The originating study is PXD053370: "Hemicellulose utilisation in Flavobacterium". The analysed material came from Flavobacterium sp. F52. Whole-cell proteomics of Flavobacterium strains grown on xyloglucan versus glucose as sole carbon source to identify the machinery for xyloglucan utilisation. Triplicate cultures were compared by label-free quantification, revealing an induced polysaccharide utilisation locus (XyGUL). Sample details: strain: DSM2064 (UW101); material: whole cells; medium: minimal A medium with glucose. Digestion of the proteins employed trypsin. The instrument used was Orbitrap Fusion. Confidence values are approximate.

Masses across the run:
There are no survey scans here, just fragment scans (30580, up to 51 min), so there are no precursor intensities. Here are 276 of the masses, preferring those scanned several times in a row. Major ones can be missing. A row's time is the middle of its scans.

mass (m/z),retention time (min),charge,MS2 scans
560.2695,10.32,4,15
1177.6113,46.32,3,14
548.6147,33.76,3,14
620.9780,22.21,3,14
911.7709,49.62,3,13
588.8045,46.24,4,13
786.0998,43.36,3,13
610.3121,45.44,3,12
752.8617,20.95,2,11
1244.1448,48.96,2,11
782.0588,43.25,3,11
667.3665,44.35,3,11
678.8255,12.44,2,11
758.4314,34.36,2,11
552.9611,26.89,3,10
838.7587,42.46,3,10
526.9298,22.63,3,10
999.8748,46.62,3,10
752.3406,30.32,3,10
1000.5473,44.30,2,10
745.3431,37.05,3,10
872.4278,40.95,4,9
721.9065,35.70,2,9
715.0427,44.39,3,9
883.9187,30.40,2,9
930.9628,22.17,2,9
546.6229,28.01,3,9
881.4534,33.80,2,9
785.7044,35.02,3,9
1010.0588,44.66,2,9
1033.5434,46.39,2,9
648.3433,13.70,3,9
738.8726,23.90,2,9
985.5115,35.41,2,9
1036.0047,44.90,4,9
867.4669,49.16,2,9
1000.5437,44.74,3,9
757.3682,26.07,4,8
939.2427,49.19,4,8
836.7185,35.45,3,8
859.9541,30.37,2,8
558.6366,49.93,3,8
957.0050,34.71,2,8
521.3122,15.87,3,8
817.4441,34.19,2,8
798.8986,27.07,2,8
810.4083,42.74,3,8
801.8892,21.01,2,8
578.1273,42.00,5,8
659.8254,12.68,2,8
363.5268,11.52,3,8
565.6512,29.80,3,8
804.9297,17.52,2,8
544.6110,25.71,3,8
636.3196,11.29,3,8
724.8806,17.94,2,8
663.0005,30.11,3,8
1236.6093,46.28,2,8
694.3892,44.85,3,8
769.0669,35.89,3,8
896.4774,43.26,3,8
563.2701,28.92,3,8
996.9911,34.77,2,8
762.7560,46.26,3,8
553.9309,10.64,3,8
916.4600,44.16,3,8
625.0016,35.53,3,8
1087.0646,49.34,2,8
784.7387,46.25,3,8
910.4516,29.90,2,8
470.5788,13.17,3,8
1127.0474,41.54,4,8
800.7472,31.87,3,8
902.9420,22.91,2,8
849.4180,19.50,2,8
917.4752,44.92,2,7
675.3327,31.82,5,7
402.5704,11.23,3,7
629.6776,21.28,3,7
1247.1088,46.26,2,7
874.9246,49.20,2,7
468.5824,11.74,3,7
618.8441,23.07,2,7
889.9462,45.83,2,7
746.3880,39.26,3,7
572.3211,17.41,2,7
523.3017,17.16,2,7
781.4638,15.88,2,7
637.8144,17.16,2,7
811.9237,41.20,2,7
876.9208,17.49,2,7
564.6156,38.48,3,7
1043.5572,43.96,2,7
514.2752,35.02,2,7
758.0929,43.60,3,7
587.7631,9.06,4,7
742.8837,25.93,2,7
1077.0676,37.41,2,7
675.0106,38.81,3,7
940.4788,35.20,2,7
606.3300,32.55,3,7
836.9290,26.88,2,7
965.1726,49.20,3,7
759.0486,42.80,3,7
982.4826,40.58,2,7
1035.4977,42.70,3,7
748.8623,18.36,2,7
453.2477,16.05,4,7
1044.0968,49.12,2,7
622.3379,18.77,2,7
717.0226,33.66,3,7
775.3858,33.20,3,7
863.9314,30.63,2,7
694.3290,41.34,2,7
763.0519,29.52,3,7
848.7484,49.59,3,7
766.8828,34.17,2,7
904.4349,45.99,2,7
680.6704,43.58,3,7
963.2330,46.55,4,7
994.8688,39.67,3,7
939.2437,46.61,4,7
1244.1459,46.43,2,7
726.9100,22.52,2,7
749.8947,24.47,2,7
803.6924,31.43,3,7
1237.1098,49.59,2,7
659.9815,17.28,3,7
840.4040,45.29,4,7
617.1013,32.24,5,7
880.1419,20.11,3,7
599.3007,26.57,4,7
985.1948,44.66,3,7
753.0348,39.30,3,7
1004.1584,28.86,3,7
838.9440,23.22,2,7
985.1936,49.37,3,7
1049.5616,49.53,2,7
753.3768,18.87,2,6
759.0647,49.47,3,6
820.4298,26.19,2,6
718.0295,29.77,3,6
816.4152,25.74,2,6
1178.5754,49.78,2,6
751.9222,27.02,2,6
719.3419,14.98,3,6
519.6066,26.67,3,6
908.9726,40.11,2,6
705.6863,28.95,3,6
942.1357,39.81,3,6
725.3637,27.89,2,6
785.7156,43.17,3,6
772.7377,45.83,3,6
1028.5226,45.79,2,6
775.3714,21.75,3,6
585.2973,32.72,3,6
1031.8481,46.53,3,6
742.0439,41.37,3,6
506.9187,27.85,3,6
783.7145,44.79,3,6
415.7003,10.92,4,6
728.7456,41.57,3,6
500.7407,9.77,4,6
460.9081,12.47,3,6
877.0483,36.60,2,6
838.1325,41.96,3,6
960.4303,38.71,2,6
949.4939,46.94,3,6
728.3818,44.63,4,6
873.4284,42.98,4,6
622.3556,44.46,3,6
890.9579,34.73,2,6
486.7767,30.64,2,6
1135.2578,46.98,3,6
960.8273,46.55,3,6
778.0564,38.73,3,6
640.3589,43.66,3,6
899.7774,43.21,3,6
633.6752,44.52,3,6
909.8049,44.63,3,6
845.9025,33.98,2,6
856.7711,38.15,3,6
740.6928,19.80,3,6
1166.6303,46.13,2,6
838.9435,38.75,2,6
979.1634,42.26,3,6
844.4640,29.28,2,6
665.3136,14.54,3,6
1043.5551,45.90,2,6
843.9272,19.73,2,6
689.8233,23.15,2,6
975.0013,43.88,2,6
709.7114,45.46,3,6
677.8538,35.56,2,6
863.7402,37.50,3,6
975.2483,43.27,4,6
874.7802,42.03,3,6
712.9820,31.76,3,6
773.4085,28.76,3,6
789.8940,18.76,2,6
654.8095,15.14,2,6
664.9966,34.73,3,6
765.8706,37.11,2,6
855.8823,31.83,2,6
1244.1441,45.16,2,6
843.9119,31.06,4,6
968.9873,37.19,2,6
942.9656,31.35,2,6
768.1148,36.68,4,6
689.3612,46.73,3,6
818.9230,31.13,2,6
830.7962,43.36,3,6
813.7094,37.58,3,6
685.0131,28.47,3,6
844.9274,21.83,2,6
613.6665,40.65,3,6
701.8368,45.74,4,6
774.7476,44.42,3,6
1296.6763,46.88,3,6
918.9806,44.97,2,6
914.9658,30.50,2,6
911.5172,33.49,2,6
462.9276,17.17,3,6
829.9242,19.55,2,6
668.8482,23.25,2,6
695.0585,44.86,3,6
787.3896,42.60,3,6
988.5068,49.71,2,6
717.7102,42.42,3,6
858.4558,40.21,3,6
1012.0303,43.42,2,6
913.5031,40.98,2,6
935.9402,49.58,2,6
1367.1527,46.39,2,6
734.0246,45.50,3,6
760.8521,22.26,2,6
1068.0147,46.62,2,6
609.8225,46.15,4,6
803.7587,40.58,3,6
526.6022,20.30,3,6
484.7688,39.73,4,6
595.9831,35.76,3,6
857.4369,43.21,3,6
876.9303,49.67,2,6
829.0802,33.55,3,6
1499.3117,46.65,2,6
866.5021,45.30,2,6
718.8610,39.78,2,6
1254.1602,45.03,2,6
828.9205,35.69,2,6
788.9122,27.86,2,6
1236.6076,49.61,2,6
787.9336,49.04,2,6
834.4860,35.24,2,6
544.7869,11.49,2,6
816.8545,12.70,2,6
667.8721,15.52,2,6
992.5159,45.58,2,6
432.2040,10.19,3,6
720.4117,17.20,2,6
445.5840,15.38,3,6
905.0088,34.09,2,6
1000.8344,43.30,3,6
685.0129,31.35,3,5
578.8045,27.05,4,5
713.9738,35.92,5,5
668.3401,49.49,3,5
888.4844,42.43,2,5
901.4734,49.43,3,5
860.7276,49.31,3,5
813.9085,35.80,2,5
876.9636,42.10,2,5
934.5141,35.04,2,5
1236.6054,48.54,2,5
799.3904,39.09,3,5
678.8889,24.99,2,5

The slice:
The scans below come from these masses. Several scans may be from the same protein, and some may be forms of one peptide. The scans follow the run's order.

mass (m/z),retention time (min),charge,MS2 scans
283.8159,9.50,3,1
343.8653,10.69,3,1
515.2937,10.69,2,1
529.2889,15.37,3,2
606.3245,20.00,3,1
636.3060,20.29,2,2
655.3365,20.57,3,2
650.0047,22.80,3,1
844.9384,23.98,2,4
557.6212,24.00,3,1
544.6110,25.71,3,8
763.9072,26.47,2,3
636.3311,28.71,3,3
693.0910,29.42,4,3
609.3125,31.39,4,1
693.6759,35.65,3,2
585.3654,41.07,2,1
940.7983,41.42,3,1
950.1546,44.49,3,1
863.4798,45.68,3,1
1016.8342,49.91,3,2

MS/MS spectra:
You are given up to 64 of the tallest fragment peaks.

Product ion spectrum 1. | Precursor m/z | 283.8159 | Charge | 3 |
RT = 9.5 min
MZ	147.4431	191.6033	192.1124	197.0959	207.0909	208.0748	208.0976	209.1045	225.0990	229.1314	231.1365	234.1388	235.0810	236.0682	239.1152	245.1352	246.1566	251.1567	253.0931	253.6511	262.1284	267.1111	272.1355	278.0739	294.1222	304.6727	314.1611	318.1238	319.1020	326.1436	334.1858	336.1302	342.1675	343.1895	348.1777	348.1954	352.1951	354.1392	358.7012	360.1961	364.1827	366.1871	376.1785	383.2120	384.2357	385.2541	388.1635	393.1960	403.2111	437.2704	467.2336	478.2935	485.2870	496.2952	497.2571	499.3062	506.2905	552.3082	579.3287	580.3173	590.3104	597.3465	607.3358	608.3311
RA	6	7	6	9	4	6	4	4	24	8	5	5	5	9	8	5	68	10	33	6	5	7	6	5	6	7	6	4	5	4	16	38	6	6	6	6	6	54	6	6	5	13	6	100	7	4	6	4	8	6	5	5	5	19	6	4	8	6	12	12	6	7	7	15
Likeliest peptide: DHTLHAR, probability 0.95
Ions assigned:
192.1124	y3^2
209.1045	int(HA)
225.0990	a2
229.1314	y2-17
235.0810	b2-18
239.1152	int(HT)
246.1566	y2
253.0931	b2
326.1436	a3
334.1858	int(HTL-18)
336.1302	b3-18
352.1951	int(HTL)
354.1392	b3
358.7012	y6-18^2
366.1871	y3-17
383.2120	y3
467.2336	b4
496.2952	y4
579.3287	y5-18
580.3173	y5-17
597.3465	y5

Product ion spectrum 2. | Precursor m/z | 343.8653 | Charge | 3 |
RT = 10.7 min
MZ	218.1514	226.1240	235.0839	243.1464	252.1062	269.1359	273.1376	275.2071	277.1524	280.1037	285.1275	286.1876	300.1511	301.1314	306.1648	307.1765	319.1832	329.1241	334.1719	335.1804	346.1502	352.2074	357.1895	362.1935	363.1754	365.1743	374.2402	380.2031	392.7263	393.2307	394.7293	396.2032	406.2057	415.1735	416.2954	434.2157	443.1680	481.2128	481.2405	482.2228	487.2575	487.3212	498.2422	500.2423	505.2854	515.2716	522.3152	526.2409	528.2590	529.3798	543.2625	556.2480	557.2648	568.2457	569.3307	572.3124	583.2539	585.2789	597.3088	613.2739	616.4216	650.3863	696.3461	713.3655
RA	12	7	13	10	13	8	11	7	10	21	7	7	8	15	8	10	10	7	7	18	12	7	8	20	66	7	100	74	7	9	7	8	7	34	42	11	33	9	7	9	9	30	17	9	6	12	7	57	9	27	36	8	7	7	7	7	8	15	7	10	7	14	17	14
Likeliest peptide: KNHYIGVAK, probability 0.98
From: SusD family protein (BB050_02770, A0AAC9GIR1, Flavobacterium anhuiense)
Ions assigned:
218.1514	y2
243.1464	b2
277.1524	int(YI)
301.1314	int(HY)
352.2074	a3
357.1895	b6^2
362.1935	b3-18
363.1754	b3-17
374.2402	y4
380.2031	b3
415.1735	int(NHY)
487.3212	y5
515.2716	a4
526.2409	b4-17
528.2590	int(NHYI)
543.2625	b4
650.3863	y6
696.3461	b6-17
713.3655	b6

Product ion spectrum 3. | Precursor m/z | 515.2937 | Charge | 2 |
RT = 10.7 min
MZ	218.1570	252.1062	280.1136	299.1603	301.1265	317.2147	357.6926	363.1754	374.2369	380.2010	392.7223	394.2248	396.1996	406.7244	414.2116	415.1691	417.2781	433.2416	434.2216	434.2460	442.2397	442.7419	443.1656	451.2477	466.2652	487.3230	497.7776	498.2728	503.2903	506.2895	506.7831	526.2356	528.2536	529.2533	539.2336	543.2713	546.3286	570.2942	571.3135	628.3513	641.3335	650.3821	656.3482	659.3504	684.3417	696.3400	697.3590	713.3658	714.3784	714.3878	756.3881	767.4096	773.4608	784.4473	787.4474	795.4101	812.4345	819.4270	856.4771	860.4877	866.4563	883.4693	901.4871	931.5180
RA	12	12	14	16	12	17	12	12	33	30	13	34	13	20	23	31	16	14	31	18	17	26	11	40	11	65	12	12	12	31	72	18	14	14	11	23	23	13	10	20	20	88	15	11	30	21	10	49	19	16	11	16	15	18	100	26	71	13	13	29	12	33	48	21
Same neutral mass as scan 2, in a different charge state and at about the same time. Recurring here: that scan's b3, b4, b6, y4, y5 and y6.
Likeliest peptide: KNHYIGVAK, probability 0.99
From: SusD family protein (BB050_02770, A0AAC9GIR1, Flavobacterium anhuiense)
Ions assigned:
252.1062	int(NH)
301.1265	int(HY)
317.2147	y3
363.1754	b3-17
374.2369	y4
380.2010	b3
394.2248	y7^2
406.7244	b7^2
414.2116	int(HYI)
415.1691	int(NHY)
433.2416	b8-18^2
442.2397	b8^2
442.7419	y8-17^2
451.2477	y8^2
487.3230	y5
506.2895	precursor-18^2
506.7831	precursor-17^2
526.2356	b4-17
528.2536	int(NHYI)
543.2713	b4
628.3513	a5
650.3821	y6
656.3482	b5
696.3400	b6-17
713.3658	b6
784.4473	a7
787.4474	y7
795.4101	b7-17
812.4345	b7
866.4563	b8-17
883.4693	b8
901.4871	y8

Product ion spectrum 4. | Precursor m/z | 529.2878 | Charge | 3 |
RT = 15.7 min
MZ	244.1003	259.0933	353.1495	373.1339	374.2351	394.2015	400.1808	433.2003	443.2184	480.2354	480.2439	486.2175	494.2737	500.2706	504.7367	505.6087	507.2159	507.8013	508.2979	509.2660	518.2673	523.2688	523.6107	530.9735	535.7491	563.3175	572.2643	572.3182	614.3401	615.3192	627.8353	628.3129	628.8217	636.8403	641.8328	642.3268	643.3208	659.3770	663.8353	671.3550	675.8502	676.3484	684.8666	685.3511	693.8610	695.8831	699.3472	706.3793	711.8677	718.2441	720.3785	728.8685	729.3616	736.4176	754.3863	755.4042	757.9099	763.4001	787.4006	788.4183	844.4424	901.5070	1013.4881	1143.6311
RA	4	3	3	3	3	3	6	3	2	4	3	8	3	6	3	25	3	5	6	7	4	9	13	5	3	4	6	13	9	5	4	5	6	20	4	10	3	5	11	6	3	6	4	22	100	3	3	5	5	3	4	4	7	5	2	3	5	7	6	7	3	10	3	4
Likeliest peptide: AKNEEILERENIK, probability 0.99
Ions assigned:
259.0933	int(EE)
373.1339	int(NEE)
374.2351	y3
443.2184	b4
486.2175	int(NEEI)
505.6087	y12^3
507.8013	y8^2
523.6107	precursor-17^3
563.3175	y9-18^2
572.2643	b5
572.3182	y9^2
627.8353	y10-18^2
636.8403	y10^2
659.3770	y5
663.8353	b11^2
684.8666	y11-18^2
685.3511	b6
693.8610	y11^2
711.8677	b12-17^2
720.3785	b12^2
757.9099	y12^2
788.4183	y6
901.5070	y7
1143.6311	y9

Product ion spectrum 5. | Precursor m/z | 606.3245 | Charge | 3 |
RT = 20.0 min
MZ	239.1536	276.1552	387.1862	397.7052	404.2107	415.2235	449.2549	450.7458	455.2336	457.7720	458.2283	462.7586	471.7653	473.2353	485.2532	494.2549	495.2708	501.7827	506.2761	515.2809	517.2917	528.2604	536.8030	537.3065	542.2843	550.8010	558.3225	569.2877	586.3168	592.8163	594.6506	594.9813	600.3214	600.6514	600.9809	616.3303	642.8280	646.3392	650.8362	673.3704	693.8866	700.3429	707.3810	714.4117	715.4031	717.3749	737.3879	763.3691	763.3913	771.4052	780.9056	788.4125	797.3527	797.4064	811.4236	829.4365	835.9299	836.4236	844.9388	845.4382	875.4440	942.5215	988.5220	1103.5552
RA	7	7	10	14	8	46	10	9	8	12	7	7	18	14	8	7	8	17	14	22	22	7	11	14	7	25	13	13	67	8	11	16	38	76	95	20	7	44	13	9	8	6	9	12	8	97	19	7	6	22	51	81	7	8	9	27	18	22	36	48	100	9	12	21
Likeliest peptide: KQSEIKDLSAAELQEK, probability 0.99
From: Large ribosomal subunit protein uL29 (rpmC, A0A1G5J796, Flavobacterium anhuiense)
Ions assigned:
276.1552	y2
387.1862	y3-17
404.2107	y3
415.2235	b7^2
462.7586	b8-18^2
471.7653	b8^2
473.2353	b4
506.2761	b9-18^2
515.2809	b9^2
517.2917	y4
542.2843	b10-17^2
550.8010	b10^2
558.3225	a5
569.2877	b5-17
586.3168	b5
600.3214	precursor-18^3
600.6514	precursor-17^3
600.9809	precursor-17^3 13C
616.3303	y11^2
646.3392	y5
650.8362	b12^2
700.3429	y6-17
707.3810	b13^2
714.4117	b6
717.3749	y6
737.3879	y13^2
771.4052	b14^2
780.9056	y14^2
788.4125	y7
811.4236	b7-18
829.4365	b7
835.9299	b15^2
836.4236	y15-17^2
844.9388	y15^2
845.4382	y15^2 13C
875.4440	y8
942.5215	b8
988.5220	y9
1103.5552	y10

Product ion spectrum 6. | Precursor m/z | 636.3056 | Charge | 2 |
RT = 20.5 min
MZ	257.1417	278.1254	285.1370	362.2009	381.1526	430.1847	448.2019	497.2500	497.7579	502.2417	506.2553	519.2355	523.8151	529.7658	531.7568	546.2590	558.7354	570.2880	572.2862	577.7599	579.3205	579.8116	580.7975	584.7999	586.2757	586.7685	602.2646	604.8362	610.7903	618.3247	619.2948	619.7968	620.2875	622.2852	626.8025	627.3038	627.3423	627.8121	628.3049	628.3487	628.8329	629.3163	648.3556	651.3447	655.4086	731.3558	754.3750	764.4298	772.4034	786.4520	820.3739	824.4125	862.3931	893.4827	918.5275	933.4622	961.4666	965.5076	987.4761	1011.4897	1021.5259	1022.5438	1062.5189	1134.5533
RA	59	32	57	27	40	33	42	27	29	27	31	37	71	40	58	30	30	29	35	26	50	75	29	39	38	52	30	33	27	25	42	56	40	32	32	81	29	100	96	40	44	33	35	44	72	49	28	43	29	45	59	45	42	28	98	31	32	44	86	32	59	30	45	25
Likeliest peptide: HFYATYGGDIK, probability 0.99
From: Glutamate dehydrogenase/leucine dehydrogenase (SAMN02927916_3520, A0ABY0LZF2, Flavobacterium anhuiense)
Ions assigned:
257.1417	a2
285.1370	b2
430.1847	b3-18
448.2019	b3
519.2355	b4
602.2646	b5-18
620.2875	b5
627.3038	precursor-18^2
824.4125	y8
987.4761	y9
1134.5533	y10

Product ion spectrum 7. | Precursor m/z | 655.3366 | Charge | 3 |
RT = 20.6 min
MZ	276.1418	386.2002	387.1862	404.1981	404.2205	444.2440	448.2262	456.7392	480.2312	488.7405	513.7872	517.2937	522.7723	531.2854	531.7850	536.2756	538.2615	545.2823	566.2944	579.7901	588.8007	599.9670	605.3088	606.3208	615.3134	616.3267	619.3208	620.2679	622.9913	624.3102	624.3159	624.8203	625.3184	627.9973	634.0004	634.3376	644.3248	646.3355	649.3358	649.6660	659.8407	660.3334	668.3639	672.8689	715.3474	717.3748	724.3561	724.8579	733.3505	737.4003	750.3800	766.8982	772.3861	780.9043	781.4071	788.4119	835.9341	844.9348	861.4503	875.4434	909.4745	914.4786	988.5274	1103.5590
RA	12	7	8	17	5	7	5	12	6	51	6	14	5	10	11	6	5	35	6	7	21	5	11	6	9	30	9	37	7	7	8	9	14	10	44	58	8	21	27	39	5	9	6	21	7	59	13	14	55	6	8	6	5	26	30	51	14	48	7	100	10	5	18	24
Relative to scan 5, the neutral mass is about 147.04 Da heavier. The peaks in common include that scan's y5, y6, y7, y8, y9, y10, y11^2 and y13^2. Shifted by that mass, divided by the ion's charge: scan 5's b4 to 620.2679 (b5 here), b5 to 733.3505 (b6 here), b6 to 861.4503 (b7 here), b7^2 to 488.7405 (b8^2 here), b8^2 to 545.2823 (b9^2 here).
Likeliest peptide: M(ox)KQSEIKDLSAAELQEK, probability 0.99
From: Large ribosomal subunit protein uL29 (rpmC, A0A1G5J796, Flavobacterium anhuiense)
Ions assigned:
276.1418	b2
386.2002	y3-18
387.1862	y3-17
404.1981	b3
404.2205	y3
444.2440	int(KDLS)
480.2312	b8-17^2
488.7405	b8^2
517.2937	y4
536.2756	b9-18^2
545.2823	b9^2
579.7901	b10-18^2
588.8007	b10^2
606.3208	y16^3
615.3134	b11-18^2
616.3267	y11^2
620.2679	b5
624.3159	b11^2
624.8203	b11^2 13C
634.0004	precursor-64^3
634.3376	precursor-64^3 13C
646.3355	y5
649.3358	precursor-18^3
649.6660	precursor-17^3
659.8407	b12^2
672.8689	y12^2
715.3474	b6-18
717.3748	y6
724.3561	b13^2
724.8579	b13^2 13C
733.3505	b6
737.4003	y13^2
772.3861	b14-17^2
780.9043	b14^2
781.4071	b14^2 13C
788.4119	y7
835.9341	b15-18^2
844.9348	b15^2
861.4503	b7
875.4434	y8
988.5274	y9
1103.5590	y10

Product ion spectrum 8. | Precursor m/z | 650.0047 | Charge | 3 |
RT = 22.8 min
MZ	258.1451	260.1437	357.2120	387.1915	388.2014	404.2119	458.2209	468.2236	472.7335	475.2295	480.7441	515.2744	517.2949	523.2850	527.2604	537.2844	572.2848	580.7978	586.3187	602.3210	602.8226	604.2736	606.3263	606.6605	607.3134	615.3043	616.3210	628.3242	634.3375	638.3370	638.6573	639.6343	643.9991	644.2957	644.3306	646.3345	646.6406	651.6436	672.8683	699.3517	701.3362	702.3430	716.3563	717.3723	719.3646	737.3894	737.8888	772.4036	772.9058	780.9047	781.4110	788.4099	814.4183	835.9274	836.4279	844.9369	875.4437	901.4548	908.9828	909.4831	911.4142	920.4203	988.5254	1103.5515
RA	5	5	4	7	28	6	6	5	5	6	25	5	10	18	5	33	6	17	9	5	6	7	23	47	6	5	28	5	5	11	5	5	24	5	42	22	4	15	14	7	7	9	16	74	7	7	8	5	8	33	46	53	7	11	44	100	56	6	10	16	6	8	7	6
Relative to scan 7, the neutral mass is about 16.00 Da lighter. Shared peaks include scan 7's y5, y7, y8, y9, y10, y12^2, y13^2 and y16^3. Shifted by that mass, divided by the ion's charge: scan 7's b2 to 260.1437, b3 to 388.2014, b5 to 604.2736, b8^2 to 480.7441, b9^2 to 537.2844.
Likeliest peptide: MKQSEIKDLSAAELQEK, probability 0.99
From: Large ribosomal subunit protein uL29 (rpmC, A0A1G5J796, Flavobacterium anhuiense)
Ions assigned:
258.1451	y2-18
260.1437	b2
357.2120	int(IKD)
387.1915	y3-17
388.2014	b3
404.2119	y3
458.2209	int(QSEI)
475.2295	b4
480.7441	b8^2
517.2949	y4
537.2844	b9^2
572.2848	b10-17^2
580.7978	b10^2
604.2736	b5
606.3263	y16^3
606.6605	y16^3 13C
607.3134	b11-18^2
616.3210	b11^2
628.3242	y5-18
643.9991	precursor-18^3
644.3306	precursor-17^3
646.3345	y5
672.8683	y12^2
699.3517	b6-18
716.3563	b13^2
737.3894	y13^2
737.8888	y13^2 13C
772.9058	b14^2
780.9047	y14^2
781.4110	y14^2 13C
788.4099	y7
835.9274	y15-18^2
836.4279	y15-17^2
844.9369	y15^2
875.4437	y8
901.4548	b16^2
908.9828	y16^2
909.4831	y16^2 13C
988.5254	y9
1103.5515	y10

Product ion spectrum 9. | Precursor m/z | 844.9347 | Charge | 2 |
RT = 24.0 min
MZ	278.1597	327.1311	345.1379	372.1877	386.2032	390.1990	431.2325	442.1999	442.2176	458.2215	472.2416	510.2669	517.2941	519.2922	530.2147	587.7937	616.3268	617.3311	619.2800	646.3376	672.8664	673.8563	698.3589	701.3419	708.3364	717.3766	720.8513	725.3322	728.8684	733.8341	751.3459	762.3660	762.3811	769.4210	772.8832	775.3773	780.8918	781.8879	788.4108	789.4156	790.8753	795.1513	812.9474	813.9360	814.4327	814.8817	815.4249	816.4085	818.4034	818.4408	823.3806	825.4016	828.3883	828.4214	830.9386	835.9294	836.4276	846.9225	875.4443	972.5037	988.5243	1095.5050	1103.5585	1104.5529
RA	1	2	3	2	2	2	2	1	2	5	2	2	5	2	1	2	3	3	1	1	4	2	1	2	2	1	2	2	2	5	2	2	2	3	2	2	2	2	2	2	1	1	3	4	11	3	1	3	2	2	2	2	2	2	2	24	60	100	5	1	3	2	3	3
Compared with scan 5, this peptide measures about 128.10 Da lighter. Recurring here: scan 5's y4, y5, y6, y7, y8, y9, y10 and y11^2. Moved by the same mass: that scan's b4 to 345.1379 (b3 here), b5 to 458.2215 (b4 here), b7 to 701.3419 (b6 here), b8 to 814.4327 (b7 here).
Likeliest peptide: QSEIKDLSAAELQEK, probability 0.99
From: Large ribosomal subunit protein uL29 (rpmC, A0A1G5J796, Flavobacterium anhuiense)
Ions assigned:
327.1311	b3-18
345.1379	b3
386.2032	y3-18
458.2215	b4
517.2941	y4
616.3268	y11^2
646.3376	y5
672.8664	y12^2
698.3589	b13-18^2
701.3419	b6
717.3766	y6
728.8684	y13-17^2
788.4108	y7
814.4327	b7
835.9294	precursor-18^2
836.4276	precursor-17^2
875.4443	y8
972.5037	b9
988.5243	y9
1103.5585	y10
1104.5529	y10 13C

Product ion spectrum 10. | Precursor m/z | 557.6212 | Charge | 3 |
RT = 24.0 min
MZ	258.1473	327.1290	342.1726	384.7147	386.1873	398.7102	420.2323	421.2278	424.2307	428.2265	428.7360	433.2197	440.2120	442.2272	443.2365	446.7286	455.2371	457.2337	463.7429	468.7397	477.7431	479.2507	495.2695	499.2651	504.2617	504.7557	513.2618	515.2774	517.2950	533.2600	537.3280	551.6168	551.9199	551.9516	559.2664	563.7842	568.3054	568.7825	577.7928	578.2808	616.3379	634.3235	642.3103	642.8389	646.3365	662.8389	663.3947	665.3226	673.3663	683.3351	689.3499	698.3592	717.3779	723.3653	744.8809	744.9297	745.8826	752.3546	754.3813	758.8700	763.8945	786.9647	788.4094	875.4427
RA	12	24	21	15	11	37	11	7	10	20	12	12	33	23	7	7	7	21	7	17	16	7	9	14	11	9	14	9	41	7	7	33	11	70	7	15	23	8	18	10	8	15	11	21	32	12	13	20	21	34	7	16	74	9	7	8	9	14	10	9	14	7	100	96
Likeliest peptide: (pyro)-QSEIKNLSAAELQEK, probability 0.99
From: a variant or close relative of Large ribosomal subunit protein uL29 (rpmC, A0A1G5J796, Flavobacterium anhuiense)
Ions assigned:
258.1473	y2-18
342.1726	b6^2
398.7102	b7^2
433.2197	b8-18^2
442.2272	b8^2
468.7397	b9-18^2
477.7431	b9^2
504.2617	b10-18^2
504.7557	b10-17^2
513.2618	b10^2
517.2950	y4
551.6168	precursor-18^3
551.9516	precursor-17^3
568.7825	b11-18^2
577.7928	b11^2
634.3235	b12^2
646.3365	y5
665.3226	b6-18
683.3351	b6
689.3499	b13-18^2
698.3592	b13^2
717.3779	y6
754.3813	b14-17^2
788.4094	y7
875.4427	y8

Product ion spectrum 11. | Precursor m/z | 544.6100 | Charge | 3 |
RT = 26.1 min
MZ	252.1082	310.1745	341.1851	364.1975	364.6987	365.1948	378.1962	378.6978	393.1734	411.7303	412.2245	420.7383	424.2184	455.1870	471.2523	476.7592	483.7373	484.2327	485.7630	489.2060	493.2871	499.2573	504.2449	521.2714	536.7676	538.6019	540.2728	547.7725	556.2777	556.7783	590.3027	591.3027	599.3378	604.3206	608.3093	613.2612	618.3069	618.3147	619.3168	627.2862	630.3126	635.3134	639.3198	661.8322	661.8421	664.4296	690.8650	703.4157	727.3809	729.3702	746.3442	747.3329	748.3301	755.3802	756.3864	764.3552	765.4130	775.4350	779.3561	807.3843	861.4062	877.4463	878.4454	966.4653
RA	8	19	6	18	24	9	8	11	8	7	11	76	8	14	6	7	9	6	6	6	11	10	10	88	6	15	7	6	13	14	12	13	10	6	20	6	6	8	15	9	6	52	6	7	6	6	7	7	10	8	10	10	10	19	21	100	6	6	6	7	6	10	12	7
Likeliest peptide: HNLKDFIENPNYK, probability 0.99
Ions assigned:
252.1082	b2
310.1745	y2
365.1948	b3
378.1962	b6^2
424.2184	y3
455.1870	int(ENPN)
471.2523	int(NLKD)
489.2060	int(NPNY)
493.2871	b4
499.2573	b8^2
504.2449	y4-17
521.2714	y4
538.6019	precursor-18^3
547.7725	b9-17^2
556.2777	b9^2
556.7783	b9^2 13C
590.3027	b5-18
608.3093	b5
635.3134	y5
661.8322	b11^2
690.8650	y11^2
746.3442	y6-18
747.3329	y6-17
755.3802	b6
764.3552	y6
877.4463	y7

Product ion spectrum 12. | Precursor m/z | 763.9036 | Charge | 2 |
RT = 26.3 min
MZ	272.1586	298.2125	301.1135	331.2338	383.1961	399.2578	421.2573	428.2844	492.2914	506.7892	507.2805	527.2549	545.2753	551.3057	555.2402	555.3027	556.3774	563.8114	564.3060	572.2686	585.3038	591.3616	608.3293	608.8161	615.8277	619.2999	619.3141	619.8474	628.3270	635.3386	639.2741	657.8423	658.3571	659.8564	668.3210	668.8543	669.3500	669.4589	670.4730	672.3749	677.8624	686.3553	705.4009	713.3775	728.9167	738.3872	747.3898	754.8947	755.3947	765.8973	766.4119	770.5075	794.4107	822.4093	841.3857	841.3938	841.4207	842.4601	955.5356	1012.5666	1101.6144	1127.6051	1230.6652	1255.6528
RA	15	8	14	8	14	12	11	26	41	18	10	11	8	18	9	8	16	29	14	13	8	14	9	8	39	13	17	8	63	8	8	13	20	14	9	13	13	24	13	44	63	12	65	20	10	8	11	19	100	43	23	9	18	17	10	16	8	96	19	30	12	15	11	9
Likeliest peptide: TAVENGLHNVAFVR, probability 0.99
From: tRNA (guanine-N(7)-)-methyltransferase (trmB, A0ABY0L841, Flavobacterium anhuiense)
Ions assigned:
272.1586	b3
301.1135	int(ENG)
383.1961	b4-18
421.2573	y3
492.2914	y4
506.7892	y9^2
545.2753	b11-17^2
555.2402	b6-17
555.3027	y10-17^2
563.8114	y10^2
572.2686	b6
591.3616	y5
619.3141	y11-18^2
628.3270	y11^2
668.3210	b7-17
668.8543	y12-18^2
669.3500	y12-17^2
677.8624	y12^2
705.4009	y6
713.3775	y13^2
754.8947	precursor-18^2
755.3947	precursor-17^2
794.4107	a8
822.4093	b8
842.4601	y7
955.5356	y8
1012.5666	y9
1255.6528	y11

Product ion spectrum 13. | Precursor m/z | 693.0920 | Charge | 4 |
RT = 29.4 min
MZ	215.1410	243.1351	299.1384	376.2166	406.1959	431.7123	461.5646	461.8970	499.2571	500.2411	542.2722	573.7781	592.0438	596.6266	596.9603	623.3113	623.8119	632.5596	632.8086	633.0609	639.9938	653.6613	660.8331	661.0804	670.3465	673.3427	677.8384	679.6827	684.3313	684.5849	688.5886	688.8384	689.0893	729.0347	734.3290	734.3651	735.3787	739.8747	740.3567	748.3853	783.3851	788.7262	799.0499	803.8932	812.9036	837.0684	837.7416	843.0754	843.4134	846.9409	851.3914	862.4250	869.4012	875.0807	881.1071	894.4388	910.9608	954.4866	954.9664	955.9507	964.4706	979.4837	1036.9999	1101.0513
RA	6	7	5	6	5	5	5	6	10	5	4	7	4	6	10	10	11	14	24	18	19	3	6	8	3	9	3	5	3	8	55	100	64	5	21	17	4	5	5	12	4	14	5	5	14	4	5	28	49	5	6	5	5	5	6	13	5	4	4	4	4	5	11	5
Likeliest peptide: EIYYKDGLYELHVFHKDQDQTK, probability 0.99
Ions assigned:
215.1410	a2
243.1351	b2
376.2166	y3
406.1959	b3
431.7123	y7^2
461.5646	y11^3
461.8970	y11^3 13C
499.2571	y12^3
500.2411	y8^2
542.2722	y13^3
573.7781	y9^2
596.6266	y14^3
596.9603	y14^3 13C
623.3113	y10^2
623.8119	y10^2 13C
632.5596	y20^4
632.8086	y20^4 13C
633.0609	y20^4 13C2
660.8331	y21^4
661.0804	y21^4 13C
688.5886	precursor-18^4
688.8384	precursor-17^4
689.0893	precursor-17^4 13C
734.3290	y6
734.3651	y18^3
739.8747	y12-17^2
748.3853	y12^2
788.7262	y19^3
803.8932	b13-17^2
812.9036	y13^2
843.0754	y20^3
843.4134	y20^3 13C
851.3914	b7-18
862.4250	y7
869.4012	b7
875.0807	b21^3
894.4388	y14^2
964.4706	b8-18
979.4837	y16^2
1036.9999	y17^2
1101.0513	y18^2

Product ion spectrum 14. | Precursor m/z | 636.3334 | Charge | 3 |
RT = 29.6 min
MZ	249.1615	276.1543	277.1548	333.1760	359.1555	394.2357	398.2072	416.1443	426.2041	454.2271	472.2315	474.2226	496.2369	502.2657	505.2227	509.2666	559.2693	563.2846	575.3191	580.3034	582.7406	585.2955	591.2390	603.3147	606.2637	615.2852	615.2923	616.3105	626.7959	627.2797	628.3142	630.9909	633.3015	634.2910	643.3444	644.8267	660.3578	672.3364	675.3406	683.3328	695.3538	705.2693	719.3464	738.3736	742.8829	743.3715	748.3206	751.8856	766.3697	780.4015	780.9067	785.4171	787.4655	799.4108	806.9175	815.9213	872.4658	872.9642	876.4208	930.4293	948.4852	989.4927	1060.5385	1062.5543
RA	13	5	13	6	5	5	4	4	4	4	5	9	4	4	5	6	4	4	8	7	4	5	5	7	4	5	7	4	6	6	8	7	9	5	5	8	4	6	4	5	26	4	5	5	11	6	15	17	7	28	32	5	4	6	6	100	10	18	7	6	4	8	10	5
Likeliest peptide: YLAGITEVALKDHYADK, probability 0.99
Ions assigned:
249.1615	a2
277.1548	b2
333.1760	y3
496.2369	y4
580.3034	y10^2
615.2852	y5-18
633.3015	y5
644.8267	y11^2
695.3538	y12^2
742.8829	y13-18^2
743.3715	y13-17^2
748.3206	y6
751.8856	y13^2
780.4015	y14^2
780.9067	y14^2 13C
806.9175	y15-18^2
815.9213	y15^2
872.4658	y16^2
872.9642	y16^2 13C
876.4208	y7
989.4927	y8
1060.5385	y9

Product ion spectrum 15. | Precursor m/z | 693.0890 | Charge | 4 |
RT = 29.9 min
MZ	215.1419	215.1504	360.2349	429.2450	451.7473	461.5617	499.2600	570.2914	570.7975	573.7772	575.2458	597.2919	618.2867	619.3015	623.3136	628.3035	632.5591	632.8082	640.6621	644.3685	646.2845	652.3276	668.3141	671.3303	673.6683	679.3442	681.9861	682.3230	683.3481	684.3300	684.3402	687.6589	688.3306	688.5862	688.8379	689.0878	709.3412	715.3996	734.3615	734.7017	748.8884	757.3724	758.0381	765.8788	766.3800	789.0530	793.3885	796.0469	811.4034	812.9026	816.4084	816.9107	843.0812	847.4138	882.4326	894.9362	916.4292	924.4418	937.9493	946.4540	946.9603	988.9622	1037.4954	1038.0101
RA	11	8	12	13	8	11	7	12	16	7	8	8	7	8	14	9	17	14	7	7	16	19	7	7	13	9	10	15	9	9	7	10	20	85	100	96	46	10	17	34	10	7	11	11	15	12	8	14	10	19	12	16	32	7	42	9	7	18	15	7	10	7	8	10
The same precursor as scan 13 and at about the same time. Shared peaks include scan 13's y9^2, y10^2, y11^3, y12^3, y13^2, y18^3, y20^3 and y20^4.
Likeliest peptide: EIYYKDGLYELHVFHKDQDQTK, probability 0.90
Ions assigned:
215.1419	a2
461.5617	y11^3
499.2600	y12^3
573.7772	y9^2
619.3015	y5
623.3136	y10^2
632.5591	y20^4
632.8082	y20^4 13C
679.3442	b16^3
688.5862	precursor-18^4
688.8379	precursor-17^4
689.0878	precursor-17^4 13C
734.3615	y18^3
734.7017	y18^3 13C
812.9026	y13^2
843.0812	y20^3

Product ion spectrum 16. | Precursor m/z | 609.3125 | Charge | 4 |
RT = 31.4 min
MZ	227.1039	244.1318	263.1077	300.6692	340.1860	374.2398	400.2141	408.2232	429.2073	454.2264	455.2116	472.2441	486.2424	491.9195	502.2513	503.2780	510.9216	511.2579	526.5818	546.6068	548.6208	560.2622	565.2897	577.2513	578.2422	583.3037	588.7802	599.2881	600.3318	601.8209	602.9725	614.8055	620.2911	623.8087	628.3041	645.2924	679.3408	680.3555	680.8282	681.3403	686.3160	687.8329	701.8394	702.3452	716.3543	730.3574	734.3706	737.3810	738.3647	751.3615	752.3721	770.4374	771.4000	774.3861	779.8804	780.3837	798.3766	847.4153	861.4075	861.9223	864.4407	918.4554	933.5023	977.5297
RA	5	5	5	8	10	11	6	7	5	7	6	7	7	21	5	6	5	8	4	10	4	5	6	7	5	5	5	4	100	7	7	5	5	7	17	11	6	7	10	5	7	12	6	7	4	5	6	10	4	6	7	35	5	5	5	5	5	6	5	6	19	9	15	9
Likeliest peptide: LNKDAHFEGKDFVYGLPEINK, probability 0.99
From: N-acetyl-gamma-glutamyl-phosphate reductase (argC, A0A444VZZ2, Flavobacterium anhuiense)
Ions assigned:
244.1318	y2-17
300.6692	y5^2
340.1860	b6^2
374.2398	y3
429.2073	int(NKDA)
454.2264	b4-17
503.2780	y4
583.3037	y5-17
600.3318	y5
628.3041	b11^2
679.3408	b6
701.8394	b12^2
702.3452	b12^2 13C
751.3615	b13^2
770.4374	y7
774.3861	y20^3
861.4075	b15^2
933.5023	y8

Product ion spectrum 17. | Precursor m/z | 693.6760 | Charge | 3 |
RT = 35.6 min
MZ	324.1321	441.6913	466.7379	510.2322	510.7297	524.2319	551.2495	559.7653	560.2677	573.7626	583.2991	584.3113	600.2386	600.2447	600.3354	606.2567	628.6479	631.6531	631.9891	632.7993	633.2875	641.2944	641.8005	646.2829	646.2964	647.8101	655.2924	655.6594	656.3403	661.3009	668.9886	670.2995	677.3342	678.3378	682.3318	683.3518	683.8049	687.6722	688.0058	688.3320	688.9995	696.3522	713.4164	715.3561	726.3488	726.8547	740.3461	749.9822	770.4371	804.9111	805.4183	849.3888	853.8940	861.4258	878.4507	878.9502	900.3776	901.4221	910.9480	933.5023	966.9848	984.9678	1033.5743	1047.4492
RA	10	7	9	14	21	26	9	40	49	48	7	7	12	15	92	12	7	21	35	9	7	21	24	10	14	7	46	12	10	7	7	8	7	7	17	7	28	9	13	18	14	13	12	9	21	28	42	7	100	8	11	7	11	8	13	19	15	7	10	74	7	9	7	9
Against scan 16, this peptide measures about 355.21 Da lighter. The peaks in common include scan 16's y5, y7 and y8. Moved by the same mass, divided by the ion's charge: that scan's b6 to 324.1321 (b3 here), b12^2 to 524.2319 (b9^2 here), b13^2 to 573.7626 (b10^2 here), b15^2 to 683.8049 (b12^2 here).
Likeliest peptide: DAHFEGKDFVYGLPEINK, probability 0.99
From: N-acetyl-gamma-glutamyl-phosphate reductase (argC, A0A444VZZ2, Flavobacterium anhuiense)
Ions assigned:
324.1321	b3
441.6913	b8-18^2
524.2319	b9^2
573.7626	b10^2
583.2991	y5-17
600.2386	b5
600.3354	y5
631.6531	y16^3
631.9891	y16^3 13C
646.2964	b11-18^2
655.2924	b11^2
683.8049	b12^2
687.6722	precursor-18^3
688.0058	precursor-17^3
713.4164	y6
740.3461	b13^2
770.4371	y7
804.9111	y14^2
805.4183	y14^2 13C
878.4507	y15^2
878.9502	y15^2 13C
900.3776	b8
901.4221	b16-17^2
933.5023	y8
1047.4492	b9

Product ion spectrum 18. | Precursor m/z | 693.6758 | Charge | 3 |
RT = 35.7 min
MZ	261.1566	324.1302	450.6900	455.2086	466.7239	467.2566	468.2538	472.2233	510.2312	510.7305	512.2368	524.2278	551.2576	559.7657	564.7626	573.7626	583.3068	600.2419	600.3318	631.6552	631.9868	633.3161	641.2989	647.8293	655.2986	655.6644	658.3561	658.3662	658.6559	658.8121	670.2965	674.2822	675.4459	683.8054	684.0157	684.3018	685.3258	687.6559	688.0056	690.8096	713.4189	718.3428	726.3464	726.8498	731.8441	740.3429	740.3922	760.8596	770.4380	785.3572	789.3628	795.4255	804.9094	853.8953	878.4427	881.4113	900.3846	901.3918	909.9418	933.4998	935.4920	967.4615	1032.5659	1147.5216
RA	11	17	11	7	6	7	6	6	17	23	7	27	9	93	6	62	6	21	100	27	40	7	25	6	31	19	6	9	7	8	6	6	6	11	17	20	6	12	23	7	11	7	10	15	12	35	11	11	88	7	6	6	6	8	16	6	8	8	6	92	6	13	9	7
The same precursor as scan 17 and at about the same time. The peaks in common include scan 17's b13^2, y5, y6, y7, y8, y14^2, y15^2 and y16^3.
Likeliest peptide: DAHFEGKDFVYGLPEINK, probability 0.99
From: N-acetyl-gamma-glutamyl-phosphate reductase (argC, A0A444VZZ2, Flavobacterium anhuiense)
Ions assigned:
261.1566	y2
324.1302	b3
450.6900	b8^2
467.2566	y8^2
524.2278	b9^2
564.7626	b10-18^2
573.7626	b10^2
583.3068	y5-17
600.2419	b5
600.3318	y5
631.6552	y16^3
631.9868	y16^3 13C
647.8293	y11^2
655.2986	b11^2
683.8054	b12^2
688.0056	precursor-17^3
713.4189	y6
731.8441	b13-17^2
740.3429	b13^2
740.3922	y13^2
770.4380	y7
785.3572	b7
804.9094	y14^2
878.4427	y15^2
900.3846	b8
901.3918	b8 13C
909.9418	b16^2
933.4998	y8
1032.5659	y9

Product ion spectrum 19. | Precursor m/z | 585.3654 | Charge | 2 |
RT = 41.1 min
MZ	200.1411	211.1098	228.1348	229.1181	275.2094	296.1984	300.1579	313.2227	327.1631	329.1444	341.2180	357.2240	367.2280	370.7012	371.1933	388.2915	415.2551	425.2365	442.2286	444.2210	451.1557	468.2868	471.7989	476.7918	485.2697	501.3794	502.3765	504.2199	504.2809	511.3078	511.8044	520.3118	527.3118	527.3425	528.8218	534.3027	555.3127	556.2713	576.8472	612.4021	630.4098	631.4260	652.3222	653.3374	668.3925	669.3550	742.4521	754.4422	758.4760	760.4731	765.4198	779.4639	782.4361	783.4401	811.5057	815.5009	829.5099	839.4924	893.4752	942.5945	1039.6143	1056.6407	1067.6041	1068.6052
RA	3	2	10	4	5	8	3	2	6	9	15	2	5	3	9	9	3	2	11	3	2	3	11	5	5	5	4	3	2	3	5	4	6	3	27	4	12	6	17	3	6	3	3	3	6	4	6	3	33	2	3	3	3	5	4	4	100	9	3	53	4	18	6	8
Likeliest peptide: INLAQEIIKK, probability 0.99
Ions assigned:
200.1411	a2
211.1098	b2-17
228.1348	b2
275.2094	y2
313.2227	a3
329.1444	int(AQE)
341.2180	b3
371.1933	int(QEI)
388.2915	y3
415.2551	y7^2
442.2286	int(LAQE)
471.7989	y8^2
501.3794	y4
520.3118	y9-17^2
528.8218	y9^2
576.8472	precursor-17^2
612.4021	y5-18
630.4098	y5
652.3222	b6-17
669.3550	b6
754.4422	a7
758.4760	y6
765.4198	b7-17
782.4361	b7
811.5057	y7-18
829.5099	y7
942.5945	y8
1039.6143	y9-17
1056.6407	y9

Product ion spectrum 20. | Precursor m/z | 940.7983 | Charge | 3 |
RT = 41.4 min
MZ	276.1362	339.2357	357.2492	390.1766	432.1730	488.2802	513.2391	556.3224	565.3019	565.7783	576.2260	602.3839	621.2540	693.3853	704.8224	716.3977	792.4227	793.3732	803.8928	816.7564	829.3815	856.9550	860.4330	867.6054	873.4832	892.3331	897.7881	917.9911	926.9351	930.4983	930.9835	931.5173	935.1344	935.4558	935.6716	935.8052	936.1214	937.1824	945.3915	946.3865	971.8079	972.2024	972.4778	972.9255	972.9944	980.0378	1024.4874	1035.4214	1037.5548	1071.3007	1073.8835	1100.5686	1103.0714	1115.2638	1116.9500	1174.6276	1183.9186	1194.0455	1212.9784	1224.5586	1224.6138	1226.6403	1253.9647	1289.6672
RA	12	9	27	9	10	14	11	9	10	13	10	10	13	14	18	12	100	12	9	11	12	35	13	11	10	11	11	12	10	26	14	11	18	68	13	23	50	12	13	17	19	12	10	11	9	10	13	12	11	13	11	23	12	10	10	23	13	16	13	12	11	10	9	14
Likeliest peptide: ENETFQNVFQPTREEVVGDLMPLK, probability 0.90
From: tRNA (guanine-N(7)-)-methyltransferase (trmB, A0ABY0L841, Flavobacterium anhuiense)
Ions assigned:
339.2357	y3-18
357.2492	y3
390.1766	int(FQN)
621.2540	b5
693.3853	y12^2
716.3977	y6
792.4227	y14^2
816.7564	y21^3
897.7881	y23^3
935.1344	precursor-17^3
945.3915	b8-17
1024.4874	b17^2
1100.5686	y19^2
1224.6138	y21^2

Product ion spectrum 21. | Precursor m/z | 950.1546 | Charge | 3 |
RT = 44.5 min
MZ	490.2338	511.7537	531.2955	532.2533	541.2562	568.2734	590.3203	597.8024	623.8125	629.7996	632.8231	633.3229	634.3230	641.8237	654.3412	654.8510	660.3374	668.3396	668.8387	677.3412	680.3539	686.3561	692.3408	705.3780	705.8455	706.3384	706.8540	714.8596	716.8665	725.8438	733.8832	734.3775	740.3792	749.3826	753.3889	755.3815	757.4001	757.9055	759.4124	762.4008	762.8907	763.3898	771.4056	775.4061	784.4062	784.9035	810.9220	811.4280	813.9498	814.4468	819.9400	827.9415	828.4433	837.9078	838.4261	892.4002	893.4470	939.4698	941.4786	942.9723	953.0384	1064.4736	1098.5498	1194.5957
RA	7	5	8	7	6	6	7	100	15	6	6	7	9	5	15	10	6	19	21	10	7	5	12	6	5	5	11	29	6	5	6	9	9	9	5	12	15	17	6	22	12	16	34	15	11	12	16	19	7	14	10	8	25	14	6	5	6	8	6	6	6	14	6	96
Likeliest peptide: FKTPTSSFTNFLGLIPSAYASSLDGVK, probability 0.90
Ions assigned:
597.8024	y12^2
629.7996	b11^2
654.3412	y13^2
677.3412	b12-18^2
686.3561	b12^2
705.3780	y7
705.8455	b13-18^2
706.3384	b13-17^2
714.8596	b13^2
749.3826	b7
762.4008	b14-18^2
762.8907	b14-17^2
763.3898	b14-17^2 13C
771.4056	b14^2
827.9415	b15^2
939.4698	y9
1194.5957	y12

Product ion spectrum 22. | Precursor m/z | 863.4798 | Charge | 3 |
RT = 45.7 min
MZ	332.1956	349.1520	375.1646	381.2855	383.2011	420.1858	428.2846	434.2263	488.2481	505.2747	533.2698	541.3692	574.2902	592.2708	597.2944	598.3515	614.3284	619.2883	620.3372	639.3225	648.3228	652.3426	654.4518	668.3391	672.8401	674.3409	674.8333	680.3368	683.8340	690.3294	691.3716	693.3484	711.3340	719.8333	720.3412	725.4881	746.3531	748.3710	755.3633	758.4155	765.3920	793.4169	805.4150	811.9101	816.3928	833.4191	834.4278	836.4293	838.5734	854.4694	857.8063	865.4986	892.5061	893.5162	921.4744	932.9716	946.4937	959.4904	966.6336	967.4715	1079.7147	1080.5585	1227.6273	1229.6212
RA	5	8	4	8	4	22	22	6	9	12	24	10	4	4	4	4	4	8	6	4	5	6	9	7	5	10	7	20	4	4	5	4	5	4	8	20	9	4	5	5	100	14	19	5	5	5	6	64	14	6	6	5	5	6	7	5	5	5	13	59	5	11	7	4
Likeliest peptide: KTNYIANPGC(cam)FATAIQLALLPLAK, probability 0.99
From: a variant or close relative of N-acetyl-gamma-glutamyl-phosphate reductase (argC, A0A444VZZ2, Flavobacterium anhuiense)
Ions assigned:
428.2846	y4
541.3692	y5
620.3372	b5
654.4518	y6
674.3409	b6-17
691.3716	b6
719.8333	b13^2
725.4881	y7
746.3531	b14-18^2
755.3633	b14^2
805.4150	b7
838.5734	y8
857.8063	precursor-17^3
892.5061	y17^2
959.4904	b9
966.6336	y9
1079.7147	y10

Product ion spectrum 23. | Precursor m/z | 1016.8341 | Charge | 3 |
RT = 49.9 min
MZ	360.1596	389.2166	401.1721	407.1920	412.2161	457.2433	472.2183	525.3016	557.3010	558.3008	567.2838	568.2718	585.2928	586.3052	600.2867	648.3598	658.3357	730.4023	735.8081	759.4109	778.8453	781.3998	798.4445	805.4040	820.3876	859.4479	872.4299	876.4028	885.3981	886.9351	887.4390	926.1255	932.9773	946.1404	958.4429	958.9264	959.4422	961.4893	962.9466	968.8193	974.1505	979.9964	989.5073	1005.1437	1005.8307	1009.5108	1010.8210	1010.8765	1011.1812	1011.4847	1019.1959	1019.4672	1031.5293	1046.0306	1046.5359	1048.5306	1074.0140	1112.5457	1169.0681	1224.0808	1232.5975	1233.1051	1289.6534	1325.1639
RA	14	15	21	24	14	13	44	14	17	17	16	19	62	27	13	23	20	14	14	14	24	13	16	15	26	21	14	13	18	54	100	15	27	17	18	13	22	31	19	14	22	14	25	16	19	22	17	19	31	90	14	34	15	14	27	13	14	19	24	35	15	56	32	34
Likeliest peptide: GASGQAIQNMNLMFGLEETTGLHLKPSGF, probability 0.60; or something else, probability 0.40
From: N-acetyl-gamma-glutamyl-phosphate reductase (argC, A0A444VZZ2, Flavobacterium anhuiense), if the peptide is right
Ions assigned:
401.1721	b5
407.1920	y4
472.2183	b6
557.3010	a7
567.2838	b7-18
568.2718	b7-17
585.2928	b7
648.3598	y6
958.4429	b10
974.1505	y27^3
979.9964	y18-18^2
1010.8210	precursor-18^3
1046.0306	y19^2
1046.5359	y19^2 13C
1224.0808	y22-17^2
1232.5975	y22^2

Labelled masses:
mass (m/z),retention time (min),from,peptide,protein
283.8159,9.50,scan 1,DHTLHAR,-
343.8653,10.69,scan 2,KNHYIGVAK,SusD family protein (A0AAC9GIR1)
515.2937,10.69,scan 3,KNHYIGVAK,SusD family protein (A0AAC9GIR1)
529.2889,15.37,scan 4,AKNEEILERENIK,-
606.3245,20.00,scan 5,KQSEIKDLSAAELQEK,rpmC
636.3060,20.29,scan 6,HFYATYGGDIK,Glutamate dehydrogenase/leucine dehydrogenase (A0ABY0LZF2)
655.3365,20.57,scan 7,M(ox)KQSEIKDLSAAELQEK,rpmC
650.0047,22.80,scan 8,MKQSEIKDLSAAELQEK,rpmC
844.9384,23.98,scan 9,QSEIKDLSAAELQEK,rpmC
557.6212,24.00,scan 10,(pyro)-QSEIKNLSAAELQEK,a variant or close relative of rpmC
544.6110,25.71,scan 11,HNLKDFIENPNYK,-
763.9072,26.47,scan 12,TAVENGLHNVAFVR,trmB
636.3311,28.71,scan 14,YLAGITEVALKDHYADK,-
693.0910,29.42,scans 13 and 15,EIYYKDGLYELHVFHKDQDQTK,-
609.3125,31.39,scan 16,LNKDAHFEGKDFVYGLPEINK,argC
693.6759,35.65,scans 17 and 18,DAHFEGKDFVYGLPEINK,argC
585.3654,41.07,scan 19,INLAQEIIKK,-
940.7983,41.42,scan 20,ENETFQNVFQPTREEVVGDLMPLK,trmB
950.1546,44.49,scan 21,FKTPTSSFTNFLGLIPSAYASSLDGVK,-
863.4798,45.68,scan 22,KTNYIANPGC(cam)FATAIQLALLPLAK,a variant or close relative of argC
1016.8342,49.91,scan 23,GASGQAIQNMNLMFGLEETTGLHLKPSGF (uncertain),"argC, if the peptide is right"

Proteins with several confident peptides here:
- Scans 5, 7, 8, 9 and 10: 4 peptides of Large ribosomal subunit protein uL29 (rpmC, A0A1G5J796, Flavobacterium anhuiense) or of its close relatives.
- Scans 12 and 20: 2 peptides of tRNA (guanine-N(7)-)-methyltransferase (trmB, A0ABY0L841, Flavobacterium anhuiense). These scans cover residues 39-62 and 116-129 of its 252 residues.
- Scans 16, 17, 18 and 22: 3 peptides of N-acetyl-gamma-glutamyl-phosphate reductase (argC, A0A444VZZ2, Flavobacterium anhuiense) or of its close relatives. Scan 23 may belong here too.